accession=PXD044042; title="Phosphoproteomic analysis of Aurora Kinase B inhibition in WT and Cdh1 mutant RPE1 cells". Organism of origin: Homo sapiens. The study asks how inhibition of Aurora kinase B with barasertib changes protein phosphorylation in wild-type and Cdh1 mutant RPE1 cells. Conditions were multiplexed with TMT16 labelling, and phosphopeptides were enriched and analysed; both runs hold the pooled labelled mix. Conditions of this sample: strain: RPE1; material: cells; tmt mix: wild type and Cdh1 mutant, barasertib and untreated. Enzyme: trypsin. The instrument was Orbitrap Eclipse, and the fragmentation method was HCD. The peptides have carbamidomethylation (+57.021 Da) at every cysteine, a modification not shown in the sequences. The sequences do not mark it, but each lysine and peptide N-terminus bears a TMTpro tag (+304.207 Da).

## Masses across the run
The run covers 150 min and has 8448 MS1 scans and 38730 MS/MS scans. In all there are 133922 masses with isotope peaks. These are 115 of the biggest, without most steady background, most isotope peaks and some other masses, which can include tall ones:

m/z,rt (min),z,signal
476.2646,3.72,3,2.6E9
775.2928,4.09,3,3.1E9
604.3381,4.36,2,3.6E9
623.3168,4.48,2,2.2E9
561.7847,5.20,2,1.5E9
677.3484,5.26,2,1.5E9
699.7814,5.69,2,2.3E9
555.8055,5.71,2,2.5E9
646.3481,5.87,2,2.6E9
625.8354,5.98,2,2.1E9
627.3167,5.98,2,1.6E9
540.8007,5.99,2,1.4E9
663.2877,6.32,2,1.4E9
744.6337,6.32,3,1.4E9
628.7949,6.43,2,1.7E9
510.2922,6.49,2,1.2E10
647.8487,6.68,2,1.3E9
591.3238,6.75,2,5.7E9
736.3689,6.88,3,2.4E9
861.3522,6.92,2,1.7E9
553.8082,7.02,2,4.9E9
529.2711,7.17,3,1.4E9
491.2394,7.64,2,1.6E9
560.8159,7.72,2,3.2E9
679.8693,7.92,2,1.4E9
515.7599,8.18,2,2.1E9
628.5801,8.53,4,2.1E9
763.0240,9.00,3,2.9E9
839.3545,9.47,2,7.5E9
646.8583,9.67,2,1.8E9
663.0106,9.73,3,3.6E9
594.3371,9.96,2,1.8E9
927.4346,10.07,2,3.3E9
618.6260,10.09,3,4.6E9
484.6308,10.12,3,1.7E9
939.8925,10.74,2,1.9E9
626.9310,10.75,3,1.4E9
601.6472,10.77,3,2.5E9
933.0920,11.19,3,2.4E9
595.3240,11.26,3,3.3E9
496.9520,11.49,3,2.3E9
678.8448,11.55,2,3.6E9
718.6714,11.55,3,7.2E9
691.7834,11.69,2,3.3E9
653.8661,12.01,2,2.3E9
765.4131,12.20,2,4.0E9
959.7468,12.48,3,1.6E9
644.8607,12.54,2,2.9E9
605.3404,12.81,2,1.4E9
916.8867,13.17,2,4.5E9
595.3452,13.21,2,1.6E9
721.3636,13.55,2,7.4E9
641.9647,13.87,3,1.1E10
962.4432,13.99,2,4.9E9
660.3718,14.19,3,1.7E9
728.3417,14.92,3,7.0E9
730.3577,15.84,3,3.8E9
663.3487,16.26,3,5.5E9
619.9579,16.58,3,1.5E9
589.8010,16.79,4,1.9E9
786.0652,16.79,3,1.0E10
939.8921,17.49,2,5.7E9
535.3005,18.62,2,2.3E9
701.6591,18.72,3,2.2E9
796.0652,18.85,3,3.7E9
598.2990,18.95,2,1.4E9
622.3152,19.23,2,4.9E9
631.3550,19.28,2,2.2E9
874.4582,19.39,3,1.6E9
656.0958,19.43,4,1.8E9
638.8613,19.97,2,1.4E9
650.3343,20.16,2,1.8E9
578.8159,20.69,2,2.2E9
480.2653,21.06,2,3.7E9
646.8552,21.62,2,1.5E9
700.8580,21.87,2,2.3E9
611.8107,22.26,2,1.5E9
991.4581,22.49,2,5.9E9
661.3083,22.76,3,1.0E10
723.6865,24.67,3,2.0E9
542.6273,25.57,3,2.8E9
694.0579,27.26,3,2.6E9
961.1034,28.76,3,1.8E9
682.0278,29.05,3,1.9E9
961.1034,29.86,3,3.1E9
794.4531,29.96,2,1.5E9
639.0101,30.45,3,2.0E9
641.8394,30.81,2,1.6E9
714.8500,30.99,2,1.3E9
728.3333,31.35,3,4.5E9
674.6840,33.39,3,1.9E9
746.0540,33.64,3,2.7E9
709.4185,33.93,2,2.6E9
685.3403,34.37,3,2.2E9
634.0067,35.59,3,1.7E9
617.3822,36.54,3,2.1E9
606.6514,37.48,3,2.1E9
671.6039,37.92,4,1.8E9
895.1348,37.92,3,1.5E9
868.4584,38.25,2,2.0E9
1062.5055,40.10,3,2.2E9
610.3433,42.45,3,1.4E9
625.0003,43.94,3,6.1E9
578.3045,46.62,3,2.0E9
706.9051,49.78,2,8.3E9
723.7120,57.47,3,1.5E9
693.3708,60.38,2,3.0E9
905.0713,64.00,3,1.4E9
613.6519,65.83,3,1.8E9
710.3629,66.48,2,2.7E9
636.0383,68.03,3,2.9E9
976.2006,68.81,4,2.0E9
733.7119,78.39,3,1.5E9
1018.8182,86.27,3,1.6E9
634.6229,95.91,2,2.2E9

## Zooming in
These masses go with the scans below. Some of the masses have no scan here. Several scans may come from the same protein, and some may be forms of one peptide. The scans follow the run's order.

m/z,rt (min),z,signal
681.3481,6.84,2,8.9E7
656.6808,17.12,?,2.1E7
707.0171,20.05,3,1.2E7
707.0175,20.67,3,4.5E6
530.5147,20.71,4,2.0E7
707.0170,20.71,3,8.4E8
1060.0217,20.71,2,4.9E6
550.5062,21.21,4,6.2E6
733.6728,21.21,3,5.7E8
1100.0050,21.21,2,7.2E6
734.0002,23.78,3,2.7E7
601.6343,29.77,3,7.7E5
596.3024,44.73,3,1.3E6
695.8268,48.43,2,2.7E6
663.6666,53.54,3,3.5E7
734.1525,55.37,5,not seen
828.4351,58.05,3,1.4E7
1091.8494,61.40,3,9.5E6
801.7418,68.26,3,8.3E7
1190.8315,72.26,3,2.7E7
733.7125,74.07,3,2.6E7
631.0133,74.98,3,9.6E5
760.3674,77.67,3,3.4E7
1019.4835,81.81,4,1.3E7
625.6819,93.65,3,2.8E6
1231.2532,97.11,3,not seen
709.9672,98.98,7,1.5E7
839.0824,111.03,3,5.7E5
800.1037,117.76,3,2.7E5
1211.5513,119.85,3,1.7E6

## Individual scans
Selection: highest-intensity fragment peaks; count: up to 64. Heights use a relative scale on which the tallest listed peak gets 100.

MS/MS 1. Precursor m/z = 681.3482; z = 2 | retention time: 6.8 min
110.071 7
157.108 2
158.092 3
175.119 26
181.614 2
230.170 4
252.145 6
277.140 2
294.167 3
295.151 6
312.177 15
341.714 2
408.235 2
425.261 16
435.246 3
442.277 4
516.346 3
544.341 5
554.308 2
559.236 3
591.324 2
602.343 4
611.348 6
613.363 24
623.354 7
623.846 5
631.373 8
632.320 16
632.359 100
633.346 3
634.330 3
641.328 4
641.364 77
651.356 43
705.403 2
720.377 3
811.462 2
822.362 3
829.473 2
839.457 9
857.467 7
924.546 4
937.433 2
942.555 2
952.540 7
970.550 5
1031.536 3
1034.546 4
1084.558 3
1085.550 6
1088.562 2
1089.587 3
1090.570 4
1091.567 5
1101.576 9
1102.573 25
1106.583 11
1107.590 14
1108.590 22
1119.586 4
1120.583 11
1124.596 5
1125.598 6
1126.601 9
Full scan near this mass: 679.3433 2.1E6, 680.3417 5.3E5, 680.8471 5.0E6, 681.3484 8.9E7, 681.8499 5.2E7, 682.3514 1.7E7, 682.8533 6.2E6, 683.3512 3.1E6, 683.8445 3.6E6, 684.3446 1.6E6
Peaks accounted for: no ion series assigned
ID: no peptide assigned

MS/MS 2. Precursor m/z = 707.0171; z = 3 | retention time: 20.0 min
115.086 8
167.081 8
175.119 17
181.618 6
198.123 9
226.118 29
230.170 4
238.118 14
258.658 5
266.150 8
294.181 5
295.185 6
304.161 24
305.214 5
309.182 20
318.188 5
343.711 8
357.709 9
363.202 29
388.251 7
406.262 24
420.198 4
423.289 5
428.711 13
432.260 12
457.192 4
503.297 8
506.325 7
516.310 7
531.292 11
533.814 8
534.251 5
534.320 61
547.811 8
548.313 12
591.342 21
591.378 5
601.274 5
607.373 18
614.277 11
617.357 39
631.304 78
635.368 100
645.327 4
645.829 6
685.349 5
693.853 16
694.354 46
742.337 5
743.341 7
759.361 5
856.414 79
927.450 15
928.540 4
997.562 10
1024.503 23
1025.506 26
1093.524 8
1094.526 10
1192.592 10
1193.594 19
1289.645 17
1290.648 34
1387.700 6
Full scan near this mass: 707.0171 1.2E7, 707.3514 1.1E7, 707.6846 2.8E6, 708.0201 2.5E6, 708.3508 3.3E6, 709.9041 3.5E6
Peaks accounted for:
635.368,b(3)
856.414,y(7)
631.304,y(5)
534.320,b(2)
617.357,b(3)-H2O
226.118,internal PQ
1025.506,y(9) 13C
406.262,b(1)
304.161,y(2)
1024.503,y(9)
607.373,a(3)
175.119,y(1)
1289.645,y(12)-H3PO4
693.853,y(13)-H3PO4 2+
927.450,y(8)
428.711,y(7) 2+
614.277,y(5)-NH3
1192.592,b(8)
1094.526,y(10)-H3PO4 13C
997.562,b(7)-H3PO4
198.123,internal PQ-CO
1093.524,y(10)-H3PO4
266.150,internal PAP
506.325,a(2)
516.310,b(2)-H2O
645.829,y(12)-H3PO4 2+ 13C
759.361,y(6)
305.214,intact tag
534.251,y(4)
294.181,internal PPV
742.337,y(6)-NH3
928.540,b(6)
420.198,y(7)-NH3 2+
457.192,internal PTEE
645.327,y(12)-H3PO4 2+
ID: TQTPPVS[Phospho]PAPQPTEER
Chance of being right: 99%
From: Src substrate cortactin (CTTN, Q14247)

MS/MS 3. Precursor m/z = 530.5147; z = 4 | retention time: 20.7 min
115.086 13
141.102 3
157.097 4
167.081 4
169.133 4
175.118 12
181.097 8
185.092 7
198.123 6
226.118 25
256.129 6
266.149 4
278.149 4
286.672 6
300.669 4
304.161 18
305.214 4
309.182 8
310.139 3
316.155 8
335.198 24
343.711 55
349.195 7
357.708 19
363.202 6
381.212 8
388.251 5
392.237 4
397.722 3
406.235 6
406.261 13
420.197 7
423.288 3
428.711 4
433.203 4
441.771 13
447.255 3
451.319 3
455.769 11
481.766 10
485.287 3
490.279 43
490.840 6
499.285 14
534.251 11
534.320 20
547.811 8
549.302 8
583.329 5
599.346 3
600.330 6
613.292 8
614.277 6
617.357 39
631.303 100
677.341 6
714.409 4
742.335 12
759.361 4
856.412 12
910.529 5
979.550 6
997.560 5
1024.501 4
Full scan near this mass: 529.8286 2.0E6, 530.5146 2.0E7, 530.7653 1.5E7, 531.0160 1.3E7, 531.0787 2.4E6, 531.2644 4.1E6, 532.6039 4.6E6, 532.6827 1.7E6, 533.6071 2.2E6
Same neutral mass as scan 2, at another charge. A modification may sit on another residue here, which would move the fragments between the two sites. The peaks in common include scan 2's y(1), y(2), y(4), y(5), y(6), y(7), y(7) 2+ and y(9).
Peaks accounted for:
631.303,y(5)
617.357,b(3)-H3PO4
226.118,internal PQ
534.320,b(2)
304.161,y(2)
406.261,b(1)
742.335,y(6)-NH3
175.118,y(1)
856.412,y(7)
534.251,y(4)
613.292,y(5)-H2O
316.155,y(5) 2+
549.302,internal PPVSPA
381.212,internal PPVS
185.092,internal SP
420.197,y(7)-NH3 2+
614.277,y(5)-NH3
256.129,internal SPA
198.123,internal PQ-CO
997.560,b(7)-H3PO4
910.529,b(6)-H3PO4
433.203,y(3)
714.409,b(4)-H3PO4
167.081,internal SP-H2O
305.214,intact tag
266.149,internal PAP
759.361,y(6)
428.711,y(7) 2+
157.097,internal SP-CO
1024.501,y(9)
ID: TQT[Phospho]PPVSPAPQPTEER
Chance of being right: 99%
From: Src substrate cortactin (CTTN, Q14247)

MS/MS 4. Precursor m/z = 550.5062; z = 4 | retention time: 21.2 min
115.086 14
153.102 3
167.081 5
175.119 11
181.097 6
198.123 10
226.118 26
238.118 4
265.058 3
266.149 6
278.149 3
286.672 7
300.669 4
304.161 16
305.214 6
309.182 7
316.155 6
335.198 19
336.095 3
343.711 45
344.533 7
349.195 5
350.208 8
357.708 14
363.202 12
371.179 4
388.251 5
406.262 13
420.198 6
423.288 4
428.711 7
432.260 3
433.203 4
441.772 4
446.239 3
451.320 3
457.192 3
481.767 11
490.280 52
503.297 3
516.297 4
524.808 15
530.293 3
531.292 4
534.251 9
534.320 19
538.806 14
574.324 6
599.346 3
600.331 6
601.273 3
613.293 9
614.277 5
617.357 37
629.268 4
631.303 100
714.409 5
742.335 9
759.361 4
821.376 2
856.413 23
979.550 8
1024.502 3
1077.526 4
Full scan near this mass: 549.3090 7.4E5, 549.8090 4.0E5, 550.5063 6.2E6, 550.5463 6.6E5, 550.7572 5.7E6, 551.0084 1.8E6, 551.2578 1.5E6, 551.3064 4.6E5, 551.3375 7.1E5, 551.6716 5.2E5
Against scan 3, this peptide measures about 79.97 Da heavier. The peaks in common include that scan's y(3), y(4), y(5), y(5) 2+, y(6), y(7), y(7) 2+ and y(9).
Peaks accounted for:
631.303,y(5)
617.357,b(3)-H3PO4
226.118,internal PQ
856.413,y(7)
534.320,b(2)
304.161,y(2)
406.262,b(1)
175.119,y(1)
198.123,internal PQ-CO
742.335,y(6)-NH3
613.293,y(5)-H2O
534.251,y(4)
428.711,y(7) 2+
420.198,y(7)-NH3 2+
316.155,y(5) 2+
305.214,intact tag
266.149,internal PAP
614.277,y(5)-NH3
714.409,b(4)-H3PO4
759.361,y(6)
433.203,y(3)
629.268,internal PPVS[Phospho]PA
371.179,y(6)-H2O 2+
1077.526,b(7)-H3PO4
1024.502,y(9)
336.095,internal S[Phospho]PA
265.058,internal S[Phospho]P
457.192,internal PTEE
ID: TQT[Phospho]PPVS[Phospho]PAPQPTEER
Chance of being right: 99%
From: Src substrate cortactin (CTTN, Q14247)

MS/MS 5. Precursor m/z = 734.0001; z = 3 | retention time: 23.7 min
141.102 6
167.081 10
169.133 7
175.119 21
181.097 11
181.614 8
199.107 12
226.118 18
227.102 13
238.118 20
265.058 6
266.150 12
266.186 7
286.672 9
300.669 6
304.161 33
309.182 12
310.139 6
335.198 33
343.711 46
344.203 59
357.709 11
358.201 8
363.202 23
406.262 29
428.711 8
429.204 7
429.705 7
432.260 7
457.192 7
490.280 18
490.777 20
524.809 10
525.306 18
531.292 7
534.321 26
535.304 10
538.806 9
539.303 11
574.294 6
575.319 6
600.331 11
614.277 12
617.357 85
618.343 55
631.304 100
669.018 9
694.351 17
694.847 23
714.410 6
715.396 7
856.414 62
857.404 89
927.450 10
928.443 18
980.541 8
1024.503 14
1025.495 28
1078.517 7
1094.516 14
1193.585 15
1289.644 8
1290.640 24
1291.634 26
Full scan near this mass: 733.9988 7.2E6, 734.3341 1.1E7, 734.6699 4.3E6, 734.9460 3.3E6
Peaks accounted for:
631.304,y(5)
617.357,b(3)-H3PO4
856.414,y(7)
304.161,y(2)
406.262,b(1)
534.321,b(2)
1291.634,y(12)-H3PO4 13C2
1290.640,y(12)-H3PO4 13C
175.119,y(1)
1024.503,y(9)
614.277,y(5)-NH3
266.150,internal PAP
927.450,y(8)
428.711,y(7) 2+
1289.644,y(12)-H3PO4
457.192,internal PTEE
714.410,b(4)-H3PO4
ID: TQT[Phospho]PPVS[Phospho]PAPQPTEER picked at isotope +1
Chance of being right: 90%
From: Src substrate cortactin (CTTN, Q14247)

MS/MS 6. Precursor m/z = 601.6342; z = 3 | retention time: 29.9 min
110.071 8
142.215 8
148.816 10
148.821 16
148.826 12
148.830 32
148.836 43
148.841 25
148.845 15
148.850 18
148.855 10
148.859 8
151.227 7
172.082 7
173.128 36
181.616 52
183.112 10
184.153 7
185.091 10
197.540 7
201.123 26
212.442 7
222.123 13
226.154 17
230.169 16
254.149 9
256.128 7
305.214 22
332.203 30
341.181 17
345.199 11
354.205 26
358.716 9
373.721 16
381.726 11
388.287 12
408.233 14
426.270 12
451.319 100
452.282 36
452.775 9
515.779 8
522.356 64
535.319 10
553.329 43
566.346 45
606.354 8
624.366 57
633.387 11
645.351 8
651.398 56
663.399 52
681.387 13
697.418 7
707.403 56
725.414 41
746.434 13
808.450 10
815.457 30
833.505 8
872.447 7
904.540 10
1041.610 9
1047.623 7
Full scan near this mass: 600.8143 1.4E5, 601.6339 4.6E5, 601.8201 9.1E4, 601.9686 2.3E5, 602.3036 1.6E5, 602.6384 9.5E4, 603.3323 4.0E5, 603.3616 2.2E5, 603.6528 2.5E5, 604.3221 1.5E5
Peaks accounted for:
451.319,y(1)
624.366,b(3)
707.403,b(4)-H2O
663.399,y(3)
566.346,y(2)
553.329,b(2)
725.414,b(4)
452.282,b(1)
332.203,y(3) 2+
305.214,intact tag
373.721,y(4)-H3PO4 2+
746.434,y(4)-H3PO4
535.319,b(2)-H2O
808.450,b(5)-CH4SO
606.354,b(3)-H2O
872.447,b(5)
697.418,a(4)
ID: FTATM[Oxidation]ST[Phospho]PDK
Chance of being right: 95%
From: Protein lin-9 homolog (LIN9, Q5TKA1)

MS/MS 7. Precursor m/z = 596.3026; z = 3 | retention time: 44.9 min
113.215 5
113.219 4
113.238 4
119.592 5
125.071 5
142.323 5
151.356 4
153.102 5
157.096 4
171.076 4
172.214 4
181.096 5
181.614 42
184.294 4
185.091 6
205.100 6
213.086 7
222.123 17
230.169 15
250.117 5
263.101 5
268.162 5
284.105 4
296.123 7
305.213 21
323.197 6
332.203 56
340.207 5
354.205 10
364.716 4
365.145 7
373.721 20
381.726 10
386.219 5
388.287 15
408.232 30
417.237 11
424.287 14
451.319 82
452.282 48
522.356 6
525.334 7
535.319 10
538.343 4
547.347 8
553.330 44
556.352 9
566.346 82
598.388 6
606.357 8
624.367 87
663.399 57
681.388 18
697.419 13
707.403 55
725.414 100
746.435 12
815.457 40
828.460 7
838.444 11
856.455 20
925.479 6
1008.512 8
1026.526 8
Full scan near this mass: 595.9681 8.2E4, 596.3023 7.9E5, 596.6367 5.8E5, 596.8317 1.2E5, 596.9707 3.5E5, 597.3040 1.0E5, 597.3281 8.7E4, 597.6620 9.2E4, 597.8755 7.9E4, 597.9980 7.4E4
Against scan 6, the neutral mass is about 15.99 Da lighter. The peaks in common include that scan's b(1), b(2), b(3), b(4), y(1), y(2), y(3) and y(3) 2+. Moved by the same mass: scan 6's b(5) to 856.455.
Peaks accounted for:
725.414,b(4)
624.367,b(3)
451.319,y(1)
566.346,y(2)
663.399,y(3)
332.203,y(3) 2+
707.403,b(4)-H2O
452.282,b(1)
553.330,b(2)
305.213,intact tag
373.721,y(4)-H3PO4 2+
856.455,b(5)
424.287,a(1)
697.419,a(4)
746.435,y(4)-H3PO4
838.444,b(5)-H2O
417.237,y(5)-H3PO4 2+
535.319,b(2)-H2O
606.357,b(3)-H2O
1026.526,b(7)-H3PO4
213.086,internal PD
525.334,a(2)
828.460,a(5)
185.091,internal PD-CO
323.197,y(3)-H2O 2+
925.479,b(6)-H2O
ID: FTATMST[Phospho]PDK
Chance of being right: 95%
From: Protein lin-9 homolog (LIN9, Q5TKA1)

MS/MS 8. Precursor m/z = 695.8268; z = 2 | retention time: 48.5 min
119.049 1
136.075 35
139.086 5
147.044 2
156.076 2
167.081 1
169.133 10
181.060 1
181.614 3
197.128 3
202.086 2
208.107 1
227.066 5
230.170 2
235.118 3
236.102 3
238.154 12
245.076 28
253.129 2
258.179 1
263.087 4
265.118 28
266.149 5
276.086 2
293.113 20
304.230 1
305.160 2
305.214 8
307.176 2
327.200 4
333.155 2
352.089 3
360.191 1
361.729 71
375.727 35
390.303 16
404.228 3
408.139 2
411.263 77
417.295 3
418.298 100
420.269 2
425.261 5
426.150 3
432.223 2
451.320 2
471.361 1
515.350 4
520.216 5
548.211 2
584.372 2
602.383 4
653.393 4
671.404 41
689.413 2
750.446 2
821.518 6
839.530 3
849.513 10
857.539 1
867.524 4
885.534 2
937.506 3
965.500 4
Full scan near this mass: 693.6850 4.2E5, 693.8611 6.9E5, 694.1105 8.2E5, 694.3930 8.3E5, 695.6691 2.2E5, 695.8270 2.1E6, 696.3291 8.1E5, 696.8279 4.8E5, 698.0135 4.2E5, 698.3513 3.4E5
Peaks accounted for:
418.298,b(1)
671.404,b(4)-H3PO4
136.075,imm(Y)
245.076,y(2)-H2O
390.303,a(1)
305.214,intact tag
965.500,b(6)
263.087,y(2)
515.350,b(2)
602.383,b(3)
867.524,b(6)-H3PO4
426.150,y(3)
937.506,a(6)
352.089,internal PSS[Phospho]
548.211,internal PSS[Phospho]PV
584.372,b(3)-H2O
408.139,y(3)-H2O
360.191,internal PVY
ID: LPSS[Phospho]PVYED
Chance of being right: 98%
From: Src substrate cortactin (CTTN, Q14247)

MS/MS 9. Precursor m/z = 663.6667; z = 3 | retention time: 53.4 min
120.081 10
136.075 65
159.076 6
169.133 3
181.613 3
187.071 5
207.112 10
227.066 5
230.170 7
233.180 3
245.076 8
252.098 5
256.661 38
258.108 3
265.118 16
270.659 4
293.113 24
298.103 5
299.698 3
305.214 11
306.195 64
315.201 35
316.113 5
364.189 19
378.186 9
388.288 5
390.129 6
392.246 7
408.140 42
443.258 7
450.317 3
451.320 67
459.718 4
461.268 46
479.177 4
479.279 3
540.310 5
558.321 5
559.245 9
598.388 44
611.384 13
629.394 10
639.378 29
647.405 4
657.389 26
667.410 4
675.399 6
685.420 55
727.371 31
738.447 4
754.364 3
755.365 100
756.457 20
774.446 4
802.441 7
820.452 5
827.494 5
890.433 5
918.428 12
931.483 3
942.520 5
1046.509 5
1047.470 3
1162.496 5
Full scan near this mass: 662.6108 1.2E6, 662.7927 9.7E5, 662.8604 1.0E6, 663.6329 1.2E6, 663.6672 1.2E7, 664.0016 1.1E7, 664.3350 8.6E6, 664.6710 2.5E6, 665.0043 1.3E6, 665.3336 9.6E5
Peaks accounted for:
755.365,b(4)
451.320,y(1)
136.075,imm(Y)
685.420,y(3)
461.268,b(2)-H3PO4
598.388,y(2)
408.140,internal YED
727.371,a(4)
657.389,b(4)-H3PO4
293.113,internal YE
756.457,y(4)
265.118,internal YE-CO
918.428,b(5)
305.214,intact tag
120.081,imm(F)
559.245,b(2)
245.076,internal ED
392.246,b(1)
159.076,internal AS
390.129,internal YED-H2O
558.321,b(3)-H3PO4
187.071,internal DA
298.103,internal EDA-H2O
827.494,y(5)
227.066,internal ED-H2O
942.520,y(6)
890.433,a(5)
1162.496,b(7)
316.113,internal EDA
820.452,b(5)-H3PO4
479.177,internal YEDA
738.447,y(4)-H2O
667.410,y(3)-H2O
299.698,y(2) 2+
1047.470,b(6)
258.108,internal DAA
ID: SS[Phospho]PVYEDAASFK
Chance of being right: 99%
From: Src substrate cortactin (CTTN, Q14247)

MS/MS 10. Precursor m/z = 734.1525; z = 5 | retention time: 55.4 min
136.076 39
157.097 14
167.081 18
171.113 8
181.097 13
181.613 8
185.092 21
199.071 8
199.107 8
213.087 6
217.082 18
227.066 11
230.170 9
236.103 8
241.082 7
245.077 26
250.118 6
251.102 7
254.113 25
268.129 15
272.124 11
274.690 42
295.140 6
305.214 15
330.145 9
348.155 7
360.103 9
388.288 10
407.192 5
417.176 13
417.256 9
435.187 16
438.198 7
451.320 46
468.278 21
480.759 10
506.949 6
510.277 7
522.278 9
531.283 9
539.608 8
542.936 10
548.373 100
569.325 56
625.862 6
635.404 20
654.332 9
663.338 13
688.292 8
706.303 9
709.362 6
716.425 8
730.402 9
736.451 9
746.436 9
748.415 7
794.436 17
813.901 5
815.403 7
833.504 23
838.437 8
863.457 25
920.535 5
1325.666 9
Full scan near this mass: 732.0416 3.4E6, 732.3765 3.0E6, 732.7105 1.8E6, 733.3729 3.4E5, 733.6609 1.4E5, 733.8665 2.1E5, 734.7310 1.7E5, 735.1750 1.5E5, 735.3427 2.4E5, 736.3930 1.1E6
Peaks accounted for: no ion series assigned
ID: unassigned

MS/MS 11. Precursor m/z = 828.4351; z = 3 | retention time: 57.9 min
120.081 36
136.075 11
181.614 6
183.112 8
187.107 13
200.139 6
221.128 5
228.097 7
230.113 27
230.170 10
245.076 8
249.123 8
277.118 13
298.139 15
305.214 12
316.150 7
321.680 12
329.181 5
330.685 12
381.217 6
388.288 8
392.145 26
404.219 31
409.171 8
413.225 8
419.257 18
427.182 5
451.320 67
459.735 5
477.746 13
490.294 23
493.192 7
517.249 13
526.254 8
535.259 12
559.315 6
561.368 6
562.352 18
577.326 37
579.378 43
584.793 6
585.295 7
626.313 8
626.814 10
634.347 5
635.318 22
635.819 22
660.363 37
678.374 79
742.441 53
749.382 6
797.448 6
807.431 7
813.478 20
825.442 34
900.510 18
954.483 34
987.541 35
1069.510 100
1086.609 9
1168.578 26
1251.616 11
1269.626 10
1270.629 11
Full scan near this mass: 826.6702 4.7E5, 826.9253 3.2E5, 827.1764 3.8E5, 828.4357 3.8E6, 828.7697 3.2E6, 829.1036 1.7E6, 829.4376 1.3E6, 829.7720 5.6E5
Peaks accounted for:
1069.510,b(7)
678.374,b(4)
451.320,y(1)
742.441,y(3)
579.378,y(2)
577.326,b(3)
660.363,b(4)-H2O
120.081,imm(F)
987.541,y(6)
825.442,b(5)
954.483,b(6)
230.113,internal TQ
1168.578,b(8)
392.145,internal FED
490.294,b(2)
813.478,y(4)
419.257,b(1)
900.510,y(5)
562.352,y(2)-NH3
298.139,internal DVT-H2O
277.118,internal FE
187.107,internal VS
305.214,intact tag
136.075,imm(Y)
1251.616,b(9)-H2O
1270.629,b(9) 13C
1269.626,b(9)
1086.609,y(7)
245.076,internal ED
249.123,internal TF
409.171,internal SSAY
493.192,internal TFED
316.150,internal DVT
807.431,b(5)-H2O
559.315,b(3)-H2O
561.368,y(2)-H2O
797.448,a(5)
329.181,internal VTQ
221.128,internal TF-CO
ID: NASTFEDVTQVSSAYQK
Chance of being right: 99%
From: Src substrate cortactin (CTTN, Q14247)

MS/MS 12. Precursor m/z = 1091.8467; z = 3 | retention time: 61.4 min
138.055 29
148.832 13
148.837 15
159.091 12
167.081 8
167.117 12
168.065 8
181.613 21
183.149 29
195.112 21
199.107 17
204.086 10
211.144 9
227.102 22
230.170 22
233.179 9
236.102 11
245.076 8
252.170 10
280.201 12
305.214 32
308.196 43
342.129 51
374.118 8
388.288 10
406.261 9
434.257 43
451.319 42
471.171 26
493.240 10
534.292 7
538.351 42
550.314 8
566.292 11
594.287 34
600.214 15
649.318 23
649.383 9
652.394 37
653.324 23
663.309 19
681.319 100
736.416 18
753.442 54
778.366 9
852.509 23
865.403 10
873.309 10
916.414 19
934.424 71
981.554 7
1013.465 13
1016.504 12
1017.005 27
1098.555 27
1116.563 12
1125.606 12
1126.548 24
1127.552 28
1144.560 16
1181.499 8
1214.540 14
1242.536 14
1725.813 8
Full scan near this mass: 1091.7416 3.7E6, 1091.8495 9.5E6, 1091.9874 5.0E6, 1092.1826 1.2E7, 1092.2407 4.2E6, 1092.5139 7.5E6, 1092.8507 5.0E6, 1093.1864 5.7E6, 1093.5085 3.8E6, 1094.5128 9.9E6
Peaks accounted for:
681.319,b(3)
934.424,b(6)-H3PO4
753.442,y(4)
342.129,internal PED
434.257,b(1)
308.196,internal PLP
451.319,y(1)
538.351,y(2)
652.394,y(3)
594.287,b(2)
305.214,intact tag
183.149,internal PL-CO
1017.005,y(16) 2+ 13C
471.171,internal PEDE
852.509,y(5)
653.324,a(3)
649.318,internal PPLPED
227.102,internal PE
195.112,internal PP
663.309,b(3)-H2O
736.416,y(4)-NH3
199.107,internal PE-CO
1144.560,b(8)-H3PO4
600.214,internal PEDEE
1214.540,a(8)
1242.536,b(8)
1016.504,y(16) 2+
1125.606,y(8)
167.117,internal PP-CO
566.292,a(2)
865.403,b(5)
778.366,b(4)
406.261,a(1)
211.144,internal PL
374.118,internal EDE
245.076,internal ED
981.554,y(6)
534.292,internal PPLPE
ID: ECSPSS[Phospho]PLPPLPEDEEGSEVTNSK
Chance of being right: 98%
From: Protein lin-37 homolog (LIN37, Q96GY3)

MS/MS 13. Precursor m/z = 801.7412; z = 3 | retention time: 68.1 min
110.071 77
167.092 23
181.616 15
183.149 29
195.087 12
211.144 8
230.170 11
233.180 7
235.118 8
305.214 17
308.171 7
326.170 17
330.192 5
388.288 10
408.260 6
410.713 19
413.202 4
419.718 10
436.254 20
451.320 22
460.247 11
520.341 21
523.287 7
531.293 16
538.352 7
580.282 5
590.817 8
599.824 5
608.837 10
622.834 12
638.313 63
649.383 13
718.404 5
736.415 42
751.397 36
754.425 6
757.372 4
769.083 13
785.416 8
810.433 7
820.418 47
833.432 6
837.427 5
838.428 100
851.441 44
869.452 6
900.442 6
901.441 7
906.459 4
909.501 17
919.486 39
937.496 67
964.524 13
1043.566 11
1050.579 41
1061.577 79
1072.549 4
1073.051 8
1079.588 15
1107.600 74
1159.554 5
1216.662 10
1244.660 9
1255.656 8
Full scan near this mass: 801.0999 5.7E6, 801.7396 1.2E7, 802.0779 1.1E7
Peaks accounted for:
838.428,b(5)
1061.577,y(7)-H3PO4
110.071,imm(H)
1107.600,b(8)
937.496,b(6)
638.313,b(3)
820.418,b(5)-H2O
851.441,y(5)-H3PO4
736.415,y(4)-H3PO4
1050.579,b(7)
919.486,b(6)-H2O
751.397,b(4)
183.149,internal PI-CO
167.092,internal GH-CO
451.320,y(1)
520.341,y(2)-H3PO4
436.254,b(1)
326.170,internal PID
305.214,intact tag
909.501,a(6)
531.293,y(7)-H3PO4 2+
649.383,y(3)-H3PO4
769.083,precursor-H3PO4 3+
964.524,y(6)-H3PO4
622.834,b(9) 2+
195.087,internal GH
1216.662,a(9)
1244.660,b(9)
211.144,internal PI
235.118,internal HP
1255.656,y(9)-H3PO4
785.416,b(12) 2+
523.287,b(2)
308.171,internal IGH
810.433,a(5)
408.260,a(1)
599.824,y(8)-H3PO4 2+
580.282,y(7) 2+
1159.554,y(7)
413.202,internal PIDS
ID: MSDLSVIGHPIDSES[Phospho]K
Chance of being right: 75%
Close rivals: MSDLSVIGHPIDS[Phospho]ESK [25%]
From: Versican core protein (VCAN, P13611)

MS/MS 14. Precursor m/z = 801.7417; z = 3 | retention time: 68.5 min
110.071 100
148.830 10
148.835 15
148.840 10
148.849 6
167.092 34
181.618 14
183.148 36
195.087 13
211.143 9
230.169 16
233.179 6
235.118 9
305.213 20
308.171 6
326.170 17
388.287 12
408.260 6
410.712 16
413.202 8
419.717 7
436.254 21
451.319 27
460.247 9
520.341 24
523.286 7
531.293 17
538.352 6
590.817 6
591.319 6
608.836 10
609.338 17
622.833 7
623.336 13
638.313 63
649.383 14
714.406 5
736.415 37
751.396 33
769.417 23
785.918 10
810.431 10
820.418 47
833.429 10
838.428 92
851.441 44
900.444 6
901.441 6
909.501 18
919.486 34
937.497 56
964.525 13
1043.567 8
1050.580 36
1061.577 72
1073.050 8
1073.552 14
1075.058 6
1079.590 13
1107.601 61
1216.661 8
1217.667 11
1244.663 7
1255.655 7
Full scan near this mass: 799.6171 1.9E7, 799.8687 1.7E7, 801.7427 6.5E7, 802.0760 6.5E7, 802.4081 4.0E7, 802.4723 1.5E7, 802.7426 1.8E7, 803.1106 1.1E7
Peaks accounted for:
110.071,imm(H)
838.428,b(5)
1061.577,y(7)-H3PO4
638.313,b(3)
1107.601,b(8)
937.497,b(6)
820.418,b(5)-H2O
851.441,y(5)-H3PO4
736.415,y(4)-H3PO4
183.148,internal PI-CO
1050.580,b(7)
919.486,b(6)-H2O
167.092,internal GH-CO
751.396,b(4)
451.319,y(1)
520.341,y(2)-H3PO4
436.254,b(1)
305.213,intact tag
909.501,a(6)
531.293,y(7)-H3PO4 2+
326.170,internal PID
649.383,y(3)-H3PO4
964.525,y(6)-H3PO4
195.087,internal GH
1217.667,a(9) 13C
810.431,a(5)
211.143,internal PI
235.118,internal HP
413.202,internal PIDS
1216.661,a(9)
1244.663,b(9)
1255.655,y(9)-H3PO4
622.833,b(9) 2+
523.286,b(2)
308.171,internal IGH
408.260,a(1)
ID: MSDLSVIGHPIDSES[Phospho]K
Chance of being right: 70%
Close rivals: MSDLSVIGHPIDS[Phospho]ESK [30%]
From: Versican core protein (VCAN, P13611)

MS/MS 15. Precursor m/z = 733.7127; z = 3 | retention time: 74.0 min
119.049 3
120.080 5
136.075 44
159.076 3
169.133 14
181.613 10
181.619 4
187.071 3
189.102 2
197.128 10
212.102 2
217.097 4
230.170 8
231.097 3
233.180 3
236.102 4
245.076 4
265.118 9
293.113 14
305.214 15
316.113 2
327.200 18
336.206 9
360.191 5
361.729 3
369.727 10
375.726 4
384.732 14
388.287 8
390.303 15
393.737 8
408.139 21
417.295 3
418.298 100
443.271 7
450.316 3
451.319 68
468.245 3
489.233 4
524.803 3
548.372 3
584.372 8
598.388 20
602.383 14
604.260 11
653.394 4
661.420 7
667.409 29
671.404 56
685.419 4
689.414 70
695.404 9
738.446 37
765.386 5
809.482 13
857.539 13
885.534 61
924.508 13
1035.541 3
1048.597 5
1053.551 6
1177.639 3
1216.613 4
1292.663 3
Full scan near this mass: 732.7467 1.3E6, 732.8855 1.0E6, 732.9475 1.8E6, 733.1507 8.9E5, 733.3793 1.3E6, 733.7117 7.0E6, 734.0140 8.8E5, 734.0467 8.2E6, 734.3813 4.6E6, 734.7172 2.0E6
Relative to scan 9, this peptide measures about 210.14 Da heavier. The peaks in common include scan 9's y(1) and y(2). Shifted by that mass: scan 9's b(1) to 602.383 (b(3) here).
Peaks accounted for:
418.298,b(1)
689.414,b(4)
451.319,y(1)
885.534,b(6)
671.404,b(4)-H2O
136.075,imm(Y)
738.446,y(4)-H3PO4
667.409,y(3)-H3PO4
408.139,internal YED
598.388,y(2)
390.303,a(1)
305.214,intact tag
602.383,b(3)
169.133,internal PV-CO
293.113,internal YE
857.539,a(6)
924.508,y(6)-H3PO4
809.482,y(5)-H3PO4
604.260,internal PVYED
197.128,internal PV
369.727,y(4)-H3PO4 2+
265.118,internal YE-CO
584.372,b(3)-H2O
661.420,a(4)
1053.551,y(7)-H3PO4
1048.597,b(7)
360.191,internal PVY
765.386,y(3)
120.080,imm(F)
245.076,internal ED
1216.613,y(8)-H3PO4
489.233,internal PVYE
1292.663,b(9)
187.071,internal DA
1177.639,b(8)
468.245,internal PSSPV
159.076,internal DA-CO
316.113,internal EDA
ID: LPSSPVYEDAAS[Phospho]FK
Chance of being right: 99%
From: Src substrate cortactin (CTTN, Q14247)

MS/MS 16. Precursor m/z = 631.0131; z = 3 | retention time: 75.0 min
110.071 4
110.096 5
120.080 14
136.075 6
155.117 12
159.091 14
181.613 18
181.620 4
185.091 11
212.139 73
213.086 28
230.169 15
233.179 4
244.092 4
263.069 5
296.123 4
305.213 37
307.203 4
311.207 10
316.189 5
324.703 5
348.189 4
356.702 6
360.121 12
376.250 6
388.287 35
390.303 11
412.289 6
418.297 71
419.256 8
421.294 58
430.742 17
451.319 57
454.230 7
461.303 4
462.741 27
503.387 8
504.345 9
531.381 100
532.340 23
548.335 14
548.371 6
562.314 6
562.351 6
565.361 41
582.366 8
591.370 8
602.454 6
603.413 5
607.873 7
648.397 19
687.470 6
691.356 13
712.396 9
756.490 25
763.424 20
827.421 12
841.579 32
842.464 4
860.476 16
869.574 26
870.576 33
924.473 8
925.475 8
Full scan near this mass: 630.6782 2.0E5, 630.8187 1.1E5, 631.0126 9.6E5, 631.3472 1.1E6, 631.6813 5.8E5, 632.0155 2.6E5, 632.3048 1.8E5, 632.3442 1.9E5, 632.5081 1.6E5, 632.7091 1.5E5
Peaks accounted for:
531.381,b(2)
418.297,b(1)
451.319,y(1)
565.361,y(2)
305.213,intact tag
213.086,internal PD
462.741,y(5) 2+
869.574,b(6)-H3PO4
756.490,b(5)-H3PO4
763.424,y(4)-CH4SO
648.397,y(3)-CH4SO
430.742,y(5)-CH4SO 2+
860.476,y(5)-CH4SO
548.335,y(2)-NH3
827.421,y(4)
360.121,internal PDM[Oxidation]
390.303,a(1)
185.091,internal PD-CO
712.396,y(3)
925.475,y(5) 13C
924.473,y(5)
503.387,a(2)
454.230,y(5)-NH3 2+
687.470,b(4)
602.454,a(3)
356.702,y(3) 2+
263.069,internal DM[Oxidation]
324.703,y(3)-CH4SO 2+
348.189,y(3)-NH3 2+
ID: LLVGS[Phospho]LPDM[Oxidation]NK
Chance of being right: 99%
From: Glycogen [starch] synthase, muscle (GYS1, P13807)

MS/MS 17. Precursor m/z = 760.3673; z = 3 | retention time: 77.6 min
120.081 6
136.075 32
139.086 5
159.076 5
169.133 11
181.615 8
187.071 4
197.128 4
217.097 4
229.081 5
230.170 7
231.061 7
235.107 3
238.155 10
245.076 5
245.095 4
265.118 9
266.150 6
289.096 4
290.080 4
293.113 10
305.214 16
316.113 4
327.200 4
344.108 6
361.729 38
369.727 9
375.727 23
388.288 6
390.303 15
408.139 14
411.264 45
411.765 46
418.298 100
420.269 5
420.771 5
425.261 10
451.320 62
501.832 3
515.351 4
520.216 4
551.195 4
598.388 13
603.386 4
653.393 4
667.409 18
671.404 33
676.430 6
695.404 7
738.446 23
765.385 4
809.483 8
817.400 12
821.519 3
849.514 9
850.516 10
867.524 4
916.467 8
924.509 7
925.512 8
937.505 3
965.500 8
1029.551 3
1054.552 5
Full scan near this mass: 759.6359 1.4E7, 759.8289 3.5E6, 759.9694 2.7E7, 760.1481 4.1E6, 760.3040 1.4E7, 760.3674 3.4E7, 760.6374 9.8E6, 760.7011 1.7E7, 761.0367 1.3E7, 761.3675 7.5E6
Compared with scan 15, the neutral mass is about 79.96 Da heavier. Shared peaks include scan 15's b(1), y(1), y(2) and y(3). Shifted by that mass: scan 15's b(6) to 965.500.
Peaks accounted for:
418.298,b(1)
451.320,y(1)
671.404,b(4)-H3PO4
136.075,imm(Y)
738.446,y(4)-H3PO4
667.409,y(3)-H3PO4
305.214,intact tag
390.303,a(1)
408.139,internal YED
598.388,y(2)
169.133,internal PV-CO
293.113,internal YE
369.727,y(4)-H3PO4 2+
265.118,internal YE-CO
965.500,b(6)
809.483,y(5)-H3PO4
925.512,y(6)-H3PO4 13C
924.509,y(6)-H3PO4
120.081,imm(F)
245.076,internal ED
159.076,internal DA-CO
515.351,b(2)
765.385,y(3)
867.524,b(6)-H3PO4
187.071,internal DA
316.113,internal EDA
197.128,internal PV
937.505,a(6)
ID: LPSS[Phospho]PVYEDAAS[Phospho]FK
Chance of being right: 85%
Close rivals: LPS[Phospho]SPVYEDAAS[Phospho]FK [10%]
From: Src substrate cortactin (CTTN, Q14247)

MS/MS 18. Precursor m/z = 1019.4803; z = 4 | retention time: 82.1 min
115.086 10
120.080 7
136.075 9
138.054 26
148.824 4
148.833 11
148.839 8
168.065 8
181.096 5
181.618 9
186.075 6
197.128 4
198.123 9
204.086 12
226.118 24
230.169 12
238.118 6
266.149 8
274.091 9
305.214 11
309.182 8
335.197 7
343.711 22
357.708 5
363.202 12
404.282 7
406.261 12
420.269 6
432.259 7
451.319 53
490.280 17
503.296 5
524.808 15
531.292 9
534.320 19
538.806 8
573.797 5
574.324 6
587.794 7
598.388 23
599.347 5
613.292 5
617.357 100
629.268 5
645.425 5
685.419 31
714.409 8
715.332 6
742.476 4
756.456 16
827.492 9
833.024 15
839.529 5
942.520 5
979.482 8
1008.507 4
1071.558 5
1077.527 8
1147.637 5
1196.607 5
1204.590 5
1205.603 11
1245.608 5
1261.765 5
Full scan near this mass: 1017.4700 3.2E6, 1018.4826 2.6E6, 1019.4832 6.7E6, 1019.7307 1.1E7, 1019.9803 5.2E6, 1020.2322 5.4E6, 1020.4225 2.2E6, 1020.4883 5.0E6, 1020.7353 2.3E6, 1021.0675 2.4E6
Relative to scan 9, the neutral mass is about 2085.91 Da heavier. Shared peaks include scan 9's y(1), y(2), y(3), y(4), y(5) and y(6).
Peaks accounted for:
617.357,b(3)-H3PO4
451.319,y(1)
685.419,y(3)
226.118,internal PQ
598.388,y(2)
534.320,b(2)
756.456,y(4)
406.261,b(1)
305.214,intact tag
827.492,y(5)
136.075,imm(Y)
198.123,internal PQ-CO
714.409,b(4)-H3PO4
1077.527,b(7)-H3PO4
266.149,internal PAP
120.080,imm(F)
715.332,b(3)
942.520,y(6)
1071.558,y(7)
613.292,internal PTEER
1245.608,b(9)-H3PO4
629.268,internal PPVS[Phospho]PA
197.128,internal PV
1008.507,b(6)
ID: TQT[Phospho]PPVS[Phospho]PAPQPTEERLPSS[Phospho]PVYEDAASFK
Chance of being right: 60%
Close rivals: TQT[Phospho]PPVS[Phospho]PAPQPTEERLPS[Phospho]SPVYEDAASFK [15%]; TQT[Phospho]PPVS[Phospho]PAPQPT[Phospho]EERLPSSPVYEDAASFK [10%]
From: Src substrate cortactin (CTTN, Q14247)

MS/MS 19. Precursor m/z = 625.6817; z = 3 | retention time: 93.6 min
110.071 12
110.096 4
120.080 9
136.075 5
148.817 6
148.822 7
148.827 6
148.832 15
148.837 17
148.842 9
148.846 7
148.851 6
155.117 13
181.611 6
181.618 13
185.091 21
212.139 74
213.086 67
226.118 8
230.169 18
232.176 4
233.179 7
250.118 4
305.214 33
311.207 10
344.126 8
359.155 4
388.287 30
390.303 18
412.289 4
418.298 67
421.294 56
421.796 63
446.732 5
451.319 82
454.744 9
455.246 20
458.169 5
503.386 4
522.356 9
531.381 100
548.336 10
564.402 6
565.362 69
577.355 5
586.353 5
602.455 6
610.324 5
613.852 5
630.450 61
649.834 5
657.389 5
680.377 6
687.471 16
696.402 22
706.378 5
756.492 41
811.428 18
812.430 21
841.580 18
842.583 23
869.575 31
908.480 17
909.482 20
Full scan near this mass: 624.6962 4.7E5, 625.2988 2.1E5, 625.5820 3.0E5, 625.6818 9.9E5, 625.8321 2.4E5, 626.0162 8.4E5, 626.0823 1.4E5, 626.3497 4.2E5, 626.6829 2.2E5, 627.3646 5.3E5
Relative to scan 16, this peptide measures about 15.99 Da lighter. Shared peaks include that scan's b(1), b(2), b(4), y(1) and y(2). Shifted by that mass, divided by the ion's charge: that scan's y(3) to 696.402, y(4) to 811.428, y(5) to 908.480, y(5) 2+ to 454.744.
Peaks accounted for:
531.381,b(2)
451.319,y(1)
565.362,y(2)
213.086,internal PD
418.298,b(1)
630.450,b(3)
756.492,b(5)-H3PO4
305.214,intact tag
869.575,b(6)-H3PO4
696.402,y(3)
185.091,internal PD-CO
390.303,a(1)
811.428,y(4)
908.480,y(5)
687.471,b(4)
548.336,y(2)-NH3
454.744,y(5) 2+
344.126,internal PDM
602.455,a(3)
680.377,y(10)-H3PO4 2+
458.169,internal PDMN
503.386,a(2)
ID: LLVGS[Phospho]LPDMNK
Chance of being right: 99%
From: Glycogen [starch] synthase, muscle (GYS1, P13807)

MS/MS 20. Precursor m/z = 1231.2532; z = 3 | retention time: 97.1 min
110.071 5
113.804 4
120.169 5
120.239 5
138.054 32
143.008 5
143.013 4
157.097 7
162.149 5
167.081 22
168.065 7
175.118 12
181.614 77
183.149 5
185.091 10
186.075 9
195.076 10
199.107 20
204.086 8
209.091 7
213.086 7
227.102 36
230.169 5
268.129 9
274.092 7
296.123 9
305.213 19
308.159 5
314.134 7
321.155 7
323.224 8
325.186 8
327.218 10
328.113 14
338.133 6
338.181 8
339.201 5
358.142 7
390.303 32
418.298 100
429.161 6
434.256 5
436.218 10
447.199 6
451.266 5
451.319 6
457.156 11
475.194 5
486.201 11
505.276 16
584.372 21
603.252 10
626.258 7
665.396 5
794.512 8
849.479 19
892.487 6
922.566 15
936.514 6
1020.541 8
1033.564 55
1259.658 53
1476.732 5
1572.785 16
Peaks accounted for:
418.298,b(1)
1033.564,y(9)
1259.658,y(11)
227.102,internal PE
390.303,a(1)
167.081,internal PS-H2O
584.372,b(3)-H3PO4
199.107,internal TP
305.213,intact tag
849.479,y(7)
1572.785,y(14)
922.566,b(6)-H3PO4
328.113,internal PDD
175.118,y(1)
457.156,internal PDDE
486.201,internal QPEM
603.252,internal PS[Phospho]PLQ
185.091,internal PS
296.123,internal TPD-H2O
794.512,b(5)-H3PO4
1020.541,b(6)
338.181,y(2)
213.086,internal PD
157.097,internal PS-CO
358.142,internal PEM
209.091,internal PE-H2O
314.134,internal TPD
321.155,y(2)-NH3
429.161,internal TPDD
892.487,b(5)
936.514,y(8)
475.194,internal PS[Phospho]PL
339.201,internal PLQ
451.266,y(3)
665.396,y(5)
ID: IPS[Phospho]PLQPEMQGTPDDEPSEPEPSPSTLIYR
Chance of being right: 90%
From: Protein lin-37 homolog (LIN37, Q96GY3)

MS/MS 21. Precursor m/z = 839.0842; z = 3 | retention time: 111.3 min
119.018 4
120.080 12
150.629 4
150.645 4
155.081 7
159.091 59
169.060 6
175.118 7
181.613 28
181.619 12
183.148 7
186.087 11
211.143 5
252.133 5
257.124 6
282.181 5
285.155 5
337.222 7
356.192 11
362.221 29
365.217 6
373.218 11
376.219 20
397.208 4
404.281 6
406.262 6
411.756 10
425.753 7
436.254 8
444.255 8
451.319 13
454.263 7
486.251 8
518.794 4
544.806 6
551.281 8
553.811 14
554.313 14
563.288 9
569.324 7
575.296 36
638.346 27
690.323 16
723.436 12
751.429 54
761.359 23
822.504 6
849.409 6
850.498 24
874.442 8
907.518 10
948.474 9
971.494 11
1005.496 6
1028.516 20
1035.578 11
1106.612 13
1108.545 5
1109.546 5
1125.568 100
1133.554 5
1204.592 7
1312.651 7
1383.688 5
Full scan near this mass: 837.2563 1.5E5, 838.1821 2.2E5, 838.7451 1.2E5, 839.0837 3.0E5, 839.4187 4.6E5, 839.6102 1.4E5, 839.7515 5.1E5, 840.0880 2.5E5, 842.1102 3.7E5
Peaks accounted for:
1125.568,y(11)
159.091,imm(W)
751.429,b(4)-H3PO4
575.296,y(5)
638.346,b(3)-H3PO4
850.498,b(5)-H3PO4
761.359,y(7)
1028.516,y(10)
690.323,y(6)
1106.612,b(8)-H3PO4
186.087,internal GQ
1035.578,b(7)-H3PO4
971.494,y(9)
373.218,y(3)
356.192,y(3)-NH3
907.518,b(6)-H3PO4
563.288,y(11) 2+
948.474,b(5)
444.255,y(4)
551.281,internal PGPLAD
486.251,y(9) 2+
436.254,internal PGPLA
874.442,y(8)
183.148,internal PL-CO
175.118,y(1)
1204.592,b(8)
569.324,b(2)
155.081,internal PG
406.262,b(1)
849.409,b(4)
257.124,internal GQA
1005.496,b(6)
365.217,internal PGPL
282.181,internal PLA
211.143,internal PL
1133.554,b(7)
1109.546,y(11)-NH3 13C
252.133,internal PGP
1108.545,y(11)-NH3
285.155,internal VGQ
397.208,internal PLAD
ID: TYS[Phospho]LVGQAWPGPLADMAPTR
Chance of being right: 99%
From: Linker for activation of T-cells family member 2 (LAT2, Q9GZY6)

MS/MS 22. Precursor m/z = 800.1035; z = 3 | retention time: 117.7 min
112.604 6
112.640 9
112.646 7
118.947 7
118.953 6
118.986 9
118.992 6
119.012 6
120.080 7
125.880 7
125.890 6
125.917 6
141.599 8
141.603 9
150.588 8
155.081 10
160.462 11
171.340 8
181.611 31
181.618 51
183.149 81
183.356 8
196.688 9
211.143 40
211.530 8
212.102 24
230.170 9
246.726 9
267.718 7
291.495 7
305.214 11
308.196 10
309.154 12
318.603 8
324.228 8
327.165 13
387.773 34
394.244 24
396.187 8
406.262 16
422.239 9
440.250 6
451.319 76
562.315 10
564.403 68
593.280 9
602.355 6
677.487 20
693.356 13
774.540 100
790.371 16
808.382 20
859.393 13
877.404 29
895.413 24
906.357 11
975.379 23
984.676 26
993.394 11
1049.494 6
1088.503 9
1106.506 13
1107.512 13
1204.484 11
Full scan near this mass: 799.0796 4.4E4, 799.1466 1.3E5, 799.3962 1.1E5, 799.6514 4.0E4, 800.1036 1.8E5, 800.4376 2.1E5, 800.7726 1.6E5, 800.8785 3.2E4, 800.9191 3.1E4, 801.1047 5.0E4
Peaks accounted for:
774.540,y(4)
183.149,internal PL-CO
451.319,y(1)
564.403,y(2)
211.143,internal PL
387.773,y(4) 2+
984.676,y(6)
895.413,b(6)-H3PO4
212.102,internal PGG
975.379,b(6)-H2O
808.382,b(5)-H3PO4
677.487,y(3)
406.262,b(1)
693.356,b(4)-H3PO4
1107.512,b(9)-H3PO4 13C
1106.506,b(9)-H3PO4
309.154,internal PGGP
906.357,b(5)
1204.484,b(9)
993.394,b(6)
305.214,intact tag
155.081,internal PG
562.315,b(3)-H3PO4
308.196,internal PLP
422.239,internal PGGPL
324.228,internal LPL
1049.494,b(8)-H3PO4
ID: TSS[Phospho]MDSPGGPLPLPLLK
Chance of being right: 60%
Close rivals: TS[Phospho]SMDSPGGPLPLPLLK [40%]
From: Amyloid-beta A4 precursor protein-binding family B member 3 (APBB3, O95704)

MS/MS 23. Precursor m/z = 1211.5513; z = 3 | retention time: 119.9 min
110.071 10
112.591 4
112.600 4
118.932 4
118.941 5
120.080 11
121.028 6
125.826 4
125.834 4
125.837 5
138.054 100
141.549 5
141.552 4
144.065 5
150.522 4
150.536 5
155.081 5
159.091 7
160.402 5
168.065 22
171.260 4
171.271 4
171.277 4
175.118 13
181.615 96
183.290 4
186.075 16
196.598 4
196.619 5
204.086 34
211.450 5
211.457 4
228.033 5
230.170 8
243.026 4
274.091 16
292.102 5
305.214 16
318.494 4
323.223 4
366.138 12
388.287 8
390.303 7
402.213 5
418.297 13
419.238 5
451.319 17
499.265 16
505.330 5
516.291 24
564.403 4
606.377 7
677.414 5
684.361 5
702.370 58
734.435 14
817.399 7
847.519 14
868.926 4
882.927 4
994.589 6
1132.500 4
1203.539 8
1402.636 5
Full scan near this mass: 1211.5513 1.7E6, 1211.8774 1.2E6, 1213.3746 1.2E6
Peaks accounted for:
702.370,y(5)
516.291,y(4)
305.214,intact tag
499.265,y(4)-NH3
734.435,b(5)
847.519,b(6)
418.297,b(1)
175.118,y(1)
120.080,imm(F)
110.071,imm(H)
1203.539,y(10)
390.303,a(1)
606.377,b(3)
159.091,imm(W)
817.399,y(6)
994.589,b(7)
505.330,b(2)
1402.636,y(12)
677.414,b(4)
419.238,y(3)
402.213,y(3)-NH3
1132.500,y(9)
882.927,b(13) 2+
ID: LSTAGLFQTDCEHADS[Phospho]LAQAAEDDWPPFR
Chance of being right: 95%
Close rivals: LSTAGLFQT[Phospho]DCEHADSLAQAAEDDWPPFR [5%]
From: Lethal(2) giant larvae protein homolog 1 (LLGL1, Q15334)

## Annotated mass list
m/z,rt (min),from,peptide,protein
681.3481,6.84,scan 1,no label,-
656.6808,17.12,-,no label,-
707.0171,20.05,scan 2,TQTPPVS[Phospho]PAPQPTEER,CTTN
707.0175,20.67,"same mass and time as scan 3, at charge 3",TQT[Phospho]PPVSPAPQPTEER,CTTN
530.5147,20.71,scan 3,TQT[Phospho]PPVSPAPQPTEER,CTTN
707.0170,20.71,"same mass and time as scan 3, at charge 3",TQT[Phospho]PPVSPAPQPTEER,CTTN
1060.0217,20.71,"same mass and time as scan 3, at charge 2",TQT[Phospho]PPVSPAPQPTEER,CTTN
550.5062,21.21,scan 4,TQT[Phospho]PPVS[Phospho]PAPQPTEER,CTTN
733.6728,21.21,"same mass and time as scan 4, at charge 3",TQT[Phospho]PPVS[Phospho]PAPQPTEER,CTTN
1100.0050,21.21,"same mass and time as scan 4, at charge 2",TQT[Phospho]PPVS[Phospho]PAPQPTEER,CTTN
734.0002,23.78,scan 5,TQT[Phospho]PPVS[Phospho]PAPQPTEER picked at isotope +1,CTTN
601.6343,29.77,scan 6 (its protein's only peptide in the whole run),FTATM[Oxidation]ST[Phospho]PDK,LIN9 (rests on one peptide)
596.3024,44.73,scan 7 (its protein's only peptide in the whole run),FTATMST[Phospho]PDK,LIN9 (rests on one peptide)
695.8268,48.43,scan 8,LPSS[Phospho]PVYED,CTTN
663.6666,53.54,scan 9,SS[Phospho]PVYEDAASFK,CTTN
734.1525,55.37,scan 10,no label,-
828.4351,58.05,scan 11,NASTFEDVTQVSSAYQK,CTTN
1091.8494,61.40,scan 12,ECSPSS[Phospho]PLPPLPEDEEGSEVTNSK,LIN37
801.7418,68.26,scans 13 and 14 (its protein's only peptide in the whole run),MSDLSVIGHPIDSES[Phospho]K (site uncertain),VCAN (rests on one peptide)
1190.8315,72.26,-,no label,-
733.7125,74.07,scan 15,LPSSPVYEDAAS[Phospho]FK,CTTN
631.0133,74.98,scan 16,LLVGS[Phospho]LPDM[Oxidation]NK,GYS1
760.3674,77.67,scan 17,LPSS[Phospho]PVYEDAAS[Phospho]FK (site uncertain),CTTN
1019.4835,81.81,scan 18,TQT[Phospho]PPVS[Phospho]PAPQPTEERLPSS[Phospho]PVYEDAASFK (site uncertain),CTTN
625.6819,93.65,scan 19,LLVGS[Phospho]LPDMNK,GYS1
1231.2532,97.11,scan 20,IPS[Phospho]PLQPEMQGTPDDEPSEPEPSPSTLIYR,LIN37
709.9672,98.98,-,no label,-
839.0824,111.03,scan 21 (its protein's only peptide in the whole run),TYS[Phospho]LVGQAWPGPLADMAPTR,LAT2 (rests on one peptide)
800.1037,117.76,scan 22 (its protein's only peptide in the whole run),TSS[Phospho]MDSPGGPLPLPLLK (site uncertain),APBB3 (rests on one peptide)
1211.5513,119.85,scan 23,LSTAGLFQTDCEHADS[Phospho]LAQAAEDDWPPFR (site uncertain),LLGL1

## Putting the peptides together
- Scans 2, 3, 4, 5, 8, 9, 11, 15, 17 and 18: 6 peptides of Src substrate cortactin (CTTN, Q14247). These scans cover residues 320-336 and 399-428 of its 550 residues.
- Scans 12 and 20: 2 peptides of Protein lin-37 homolog (LIN37, Q96GY3). These scans cover residues 133-156 and 180-209 of its 246 residues.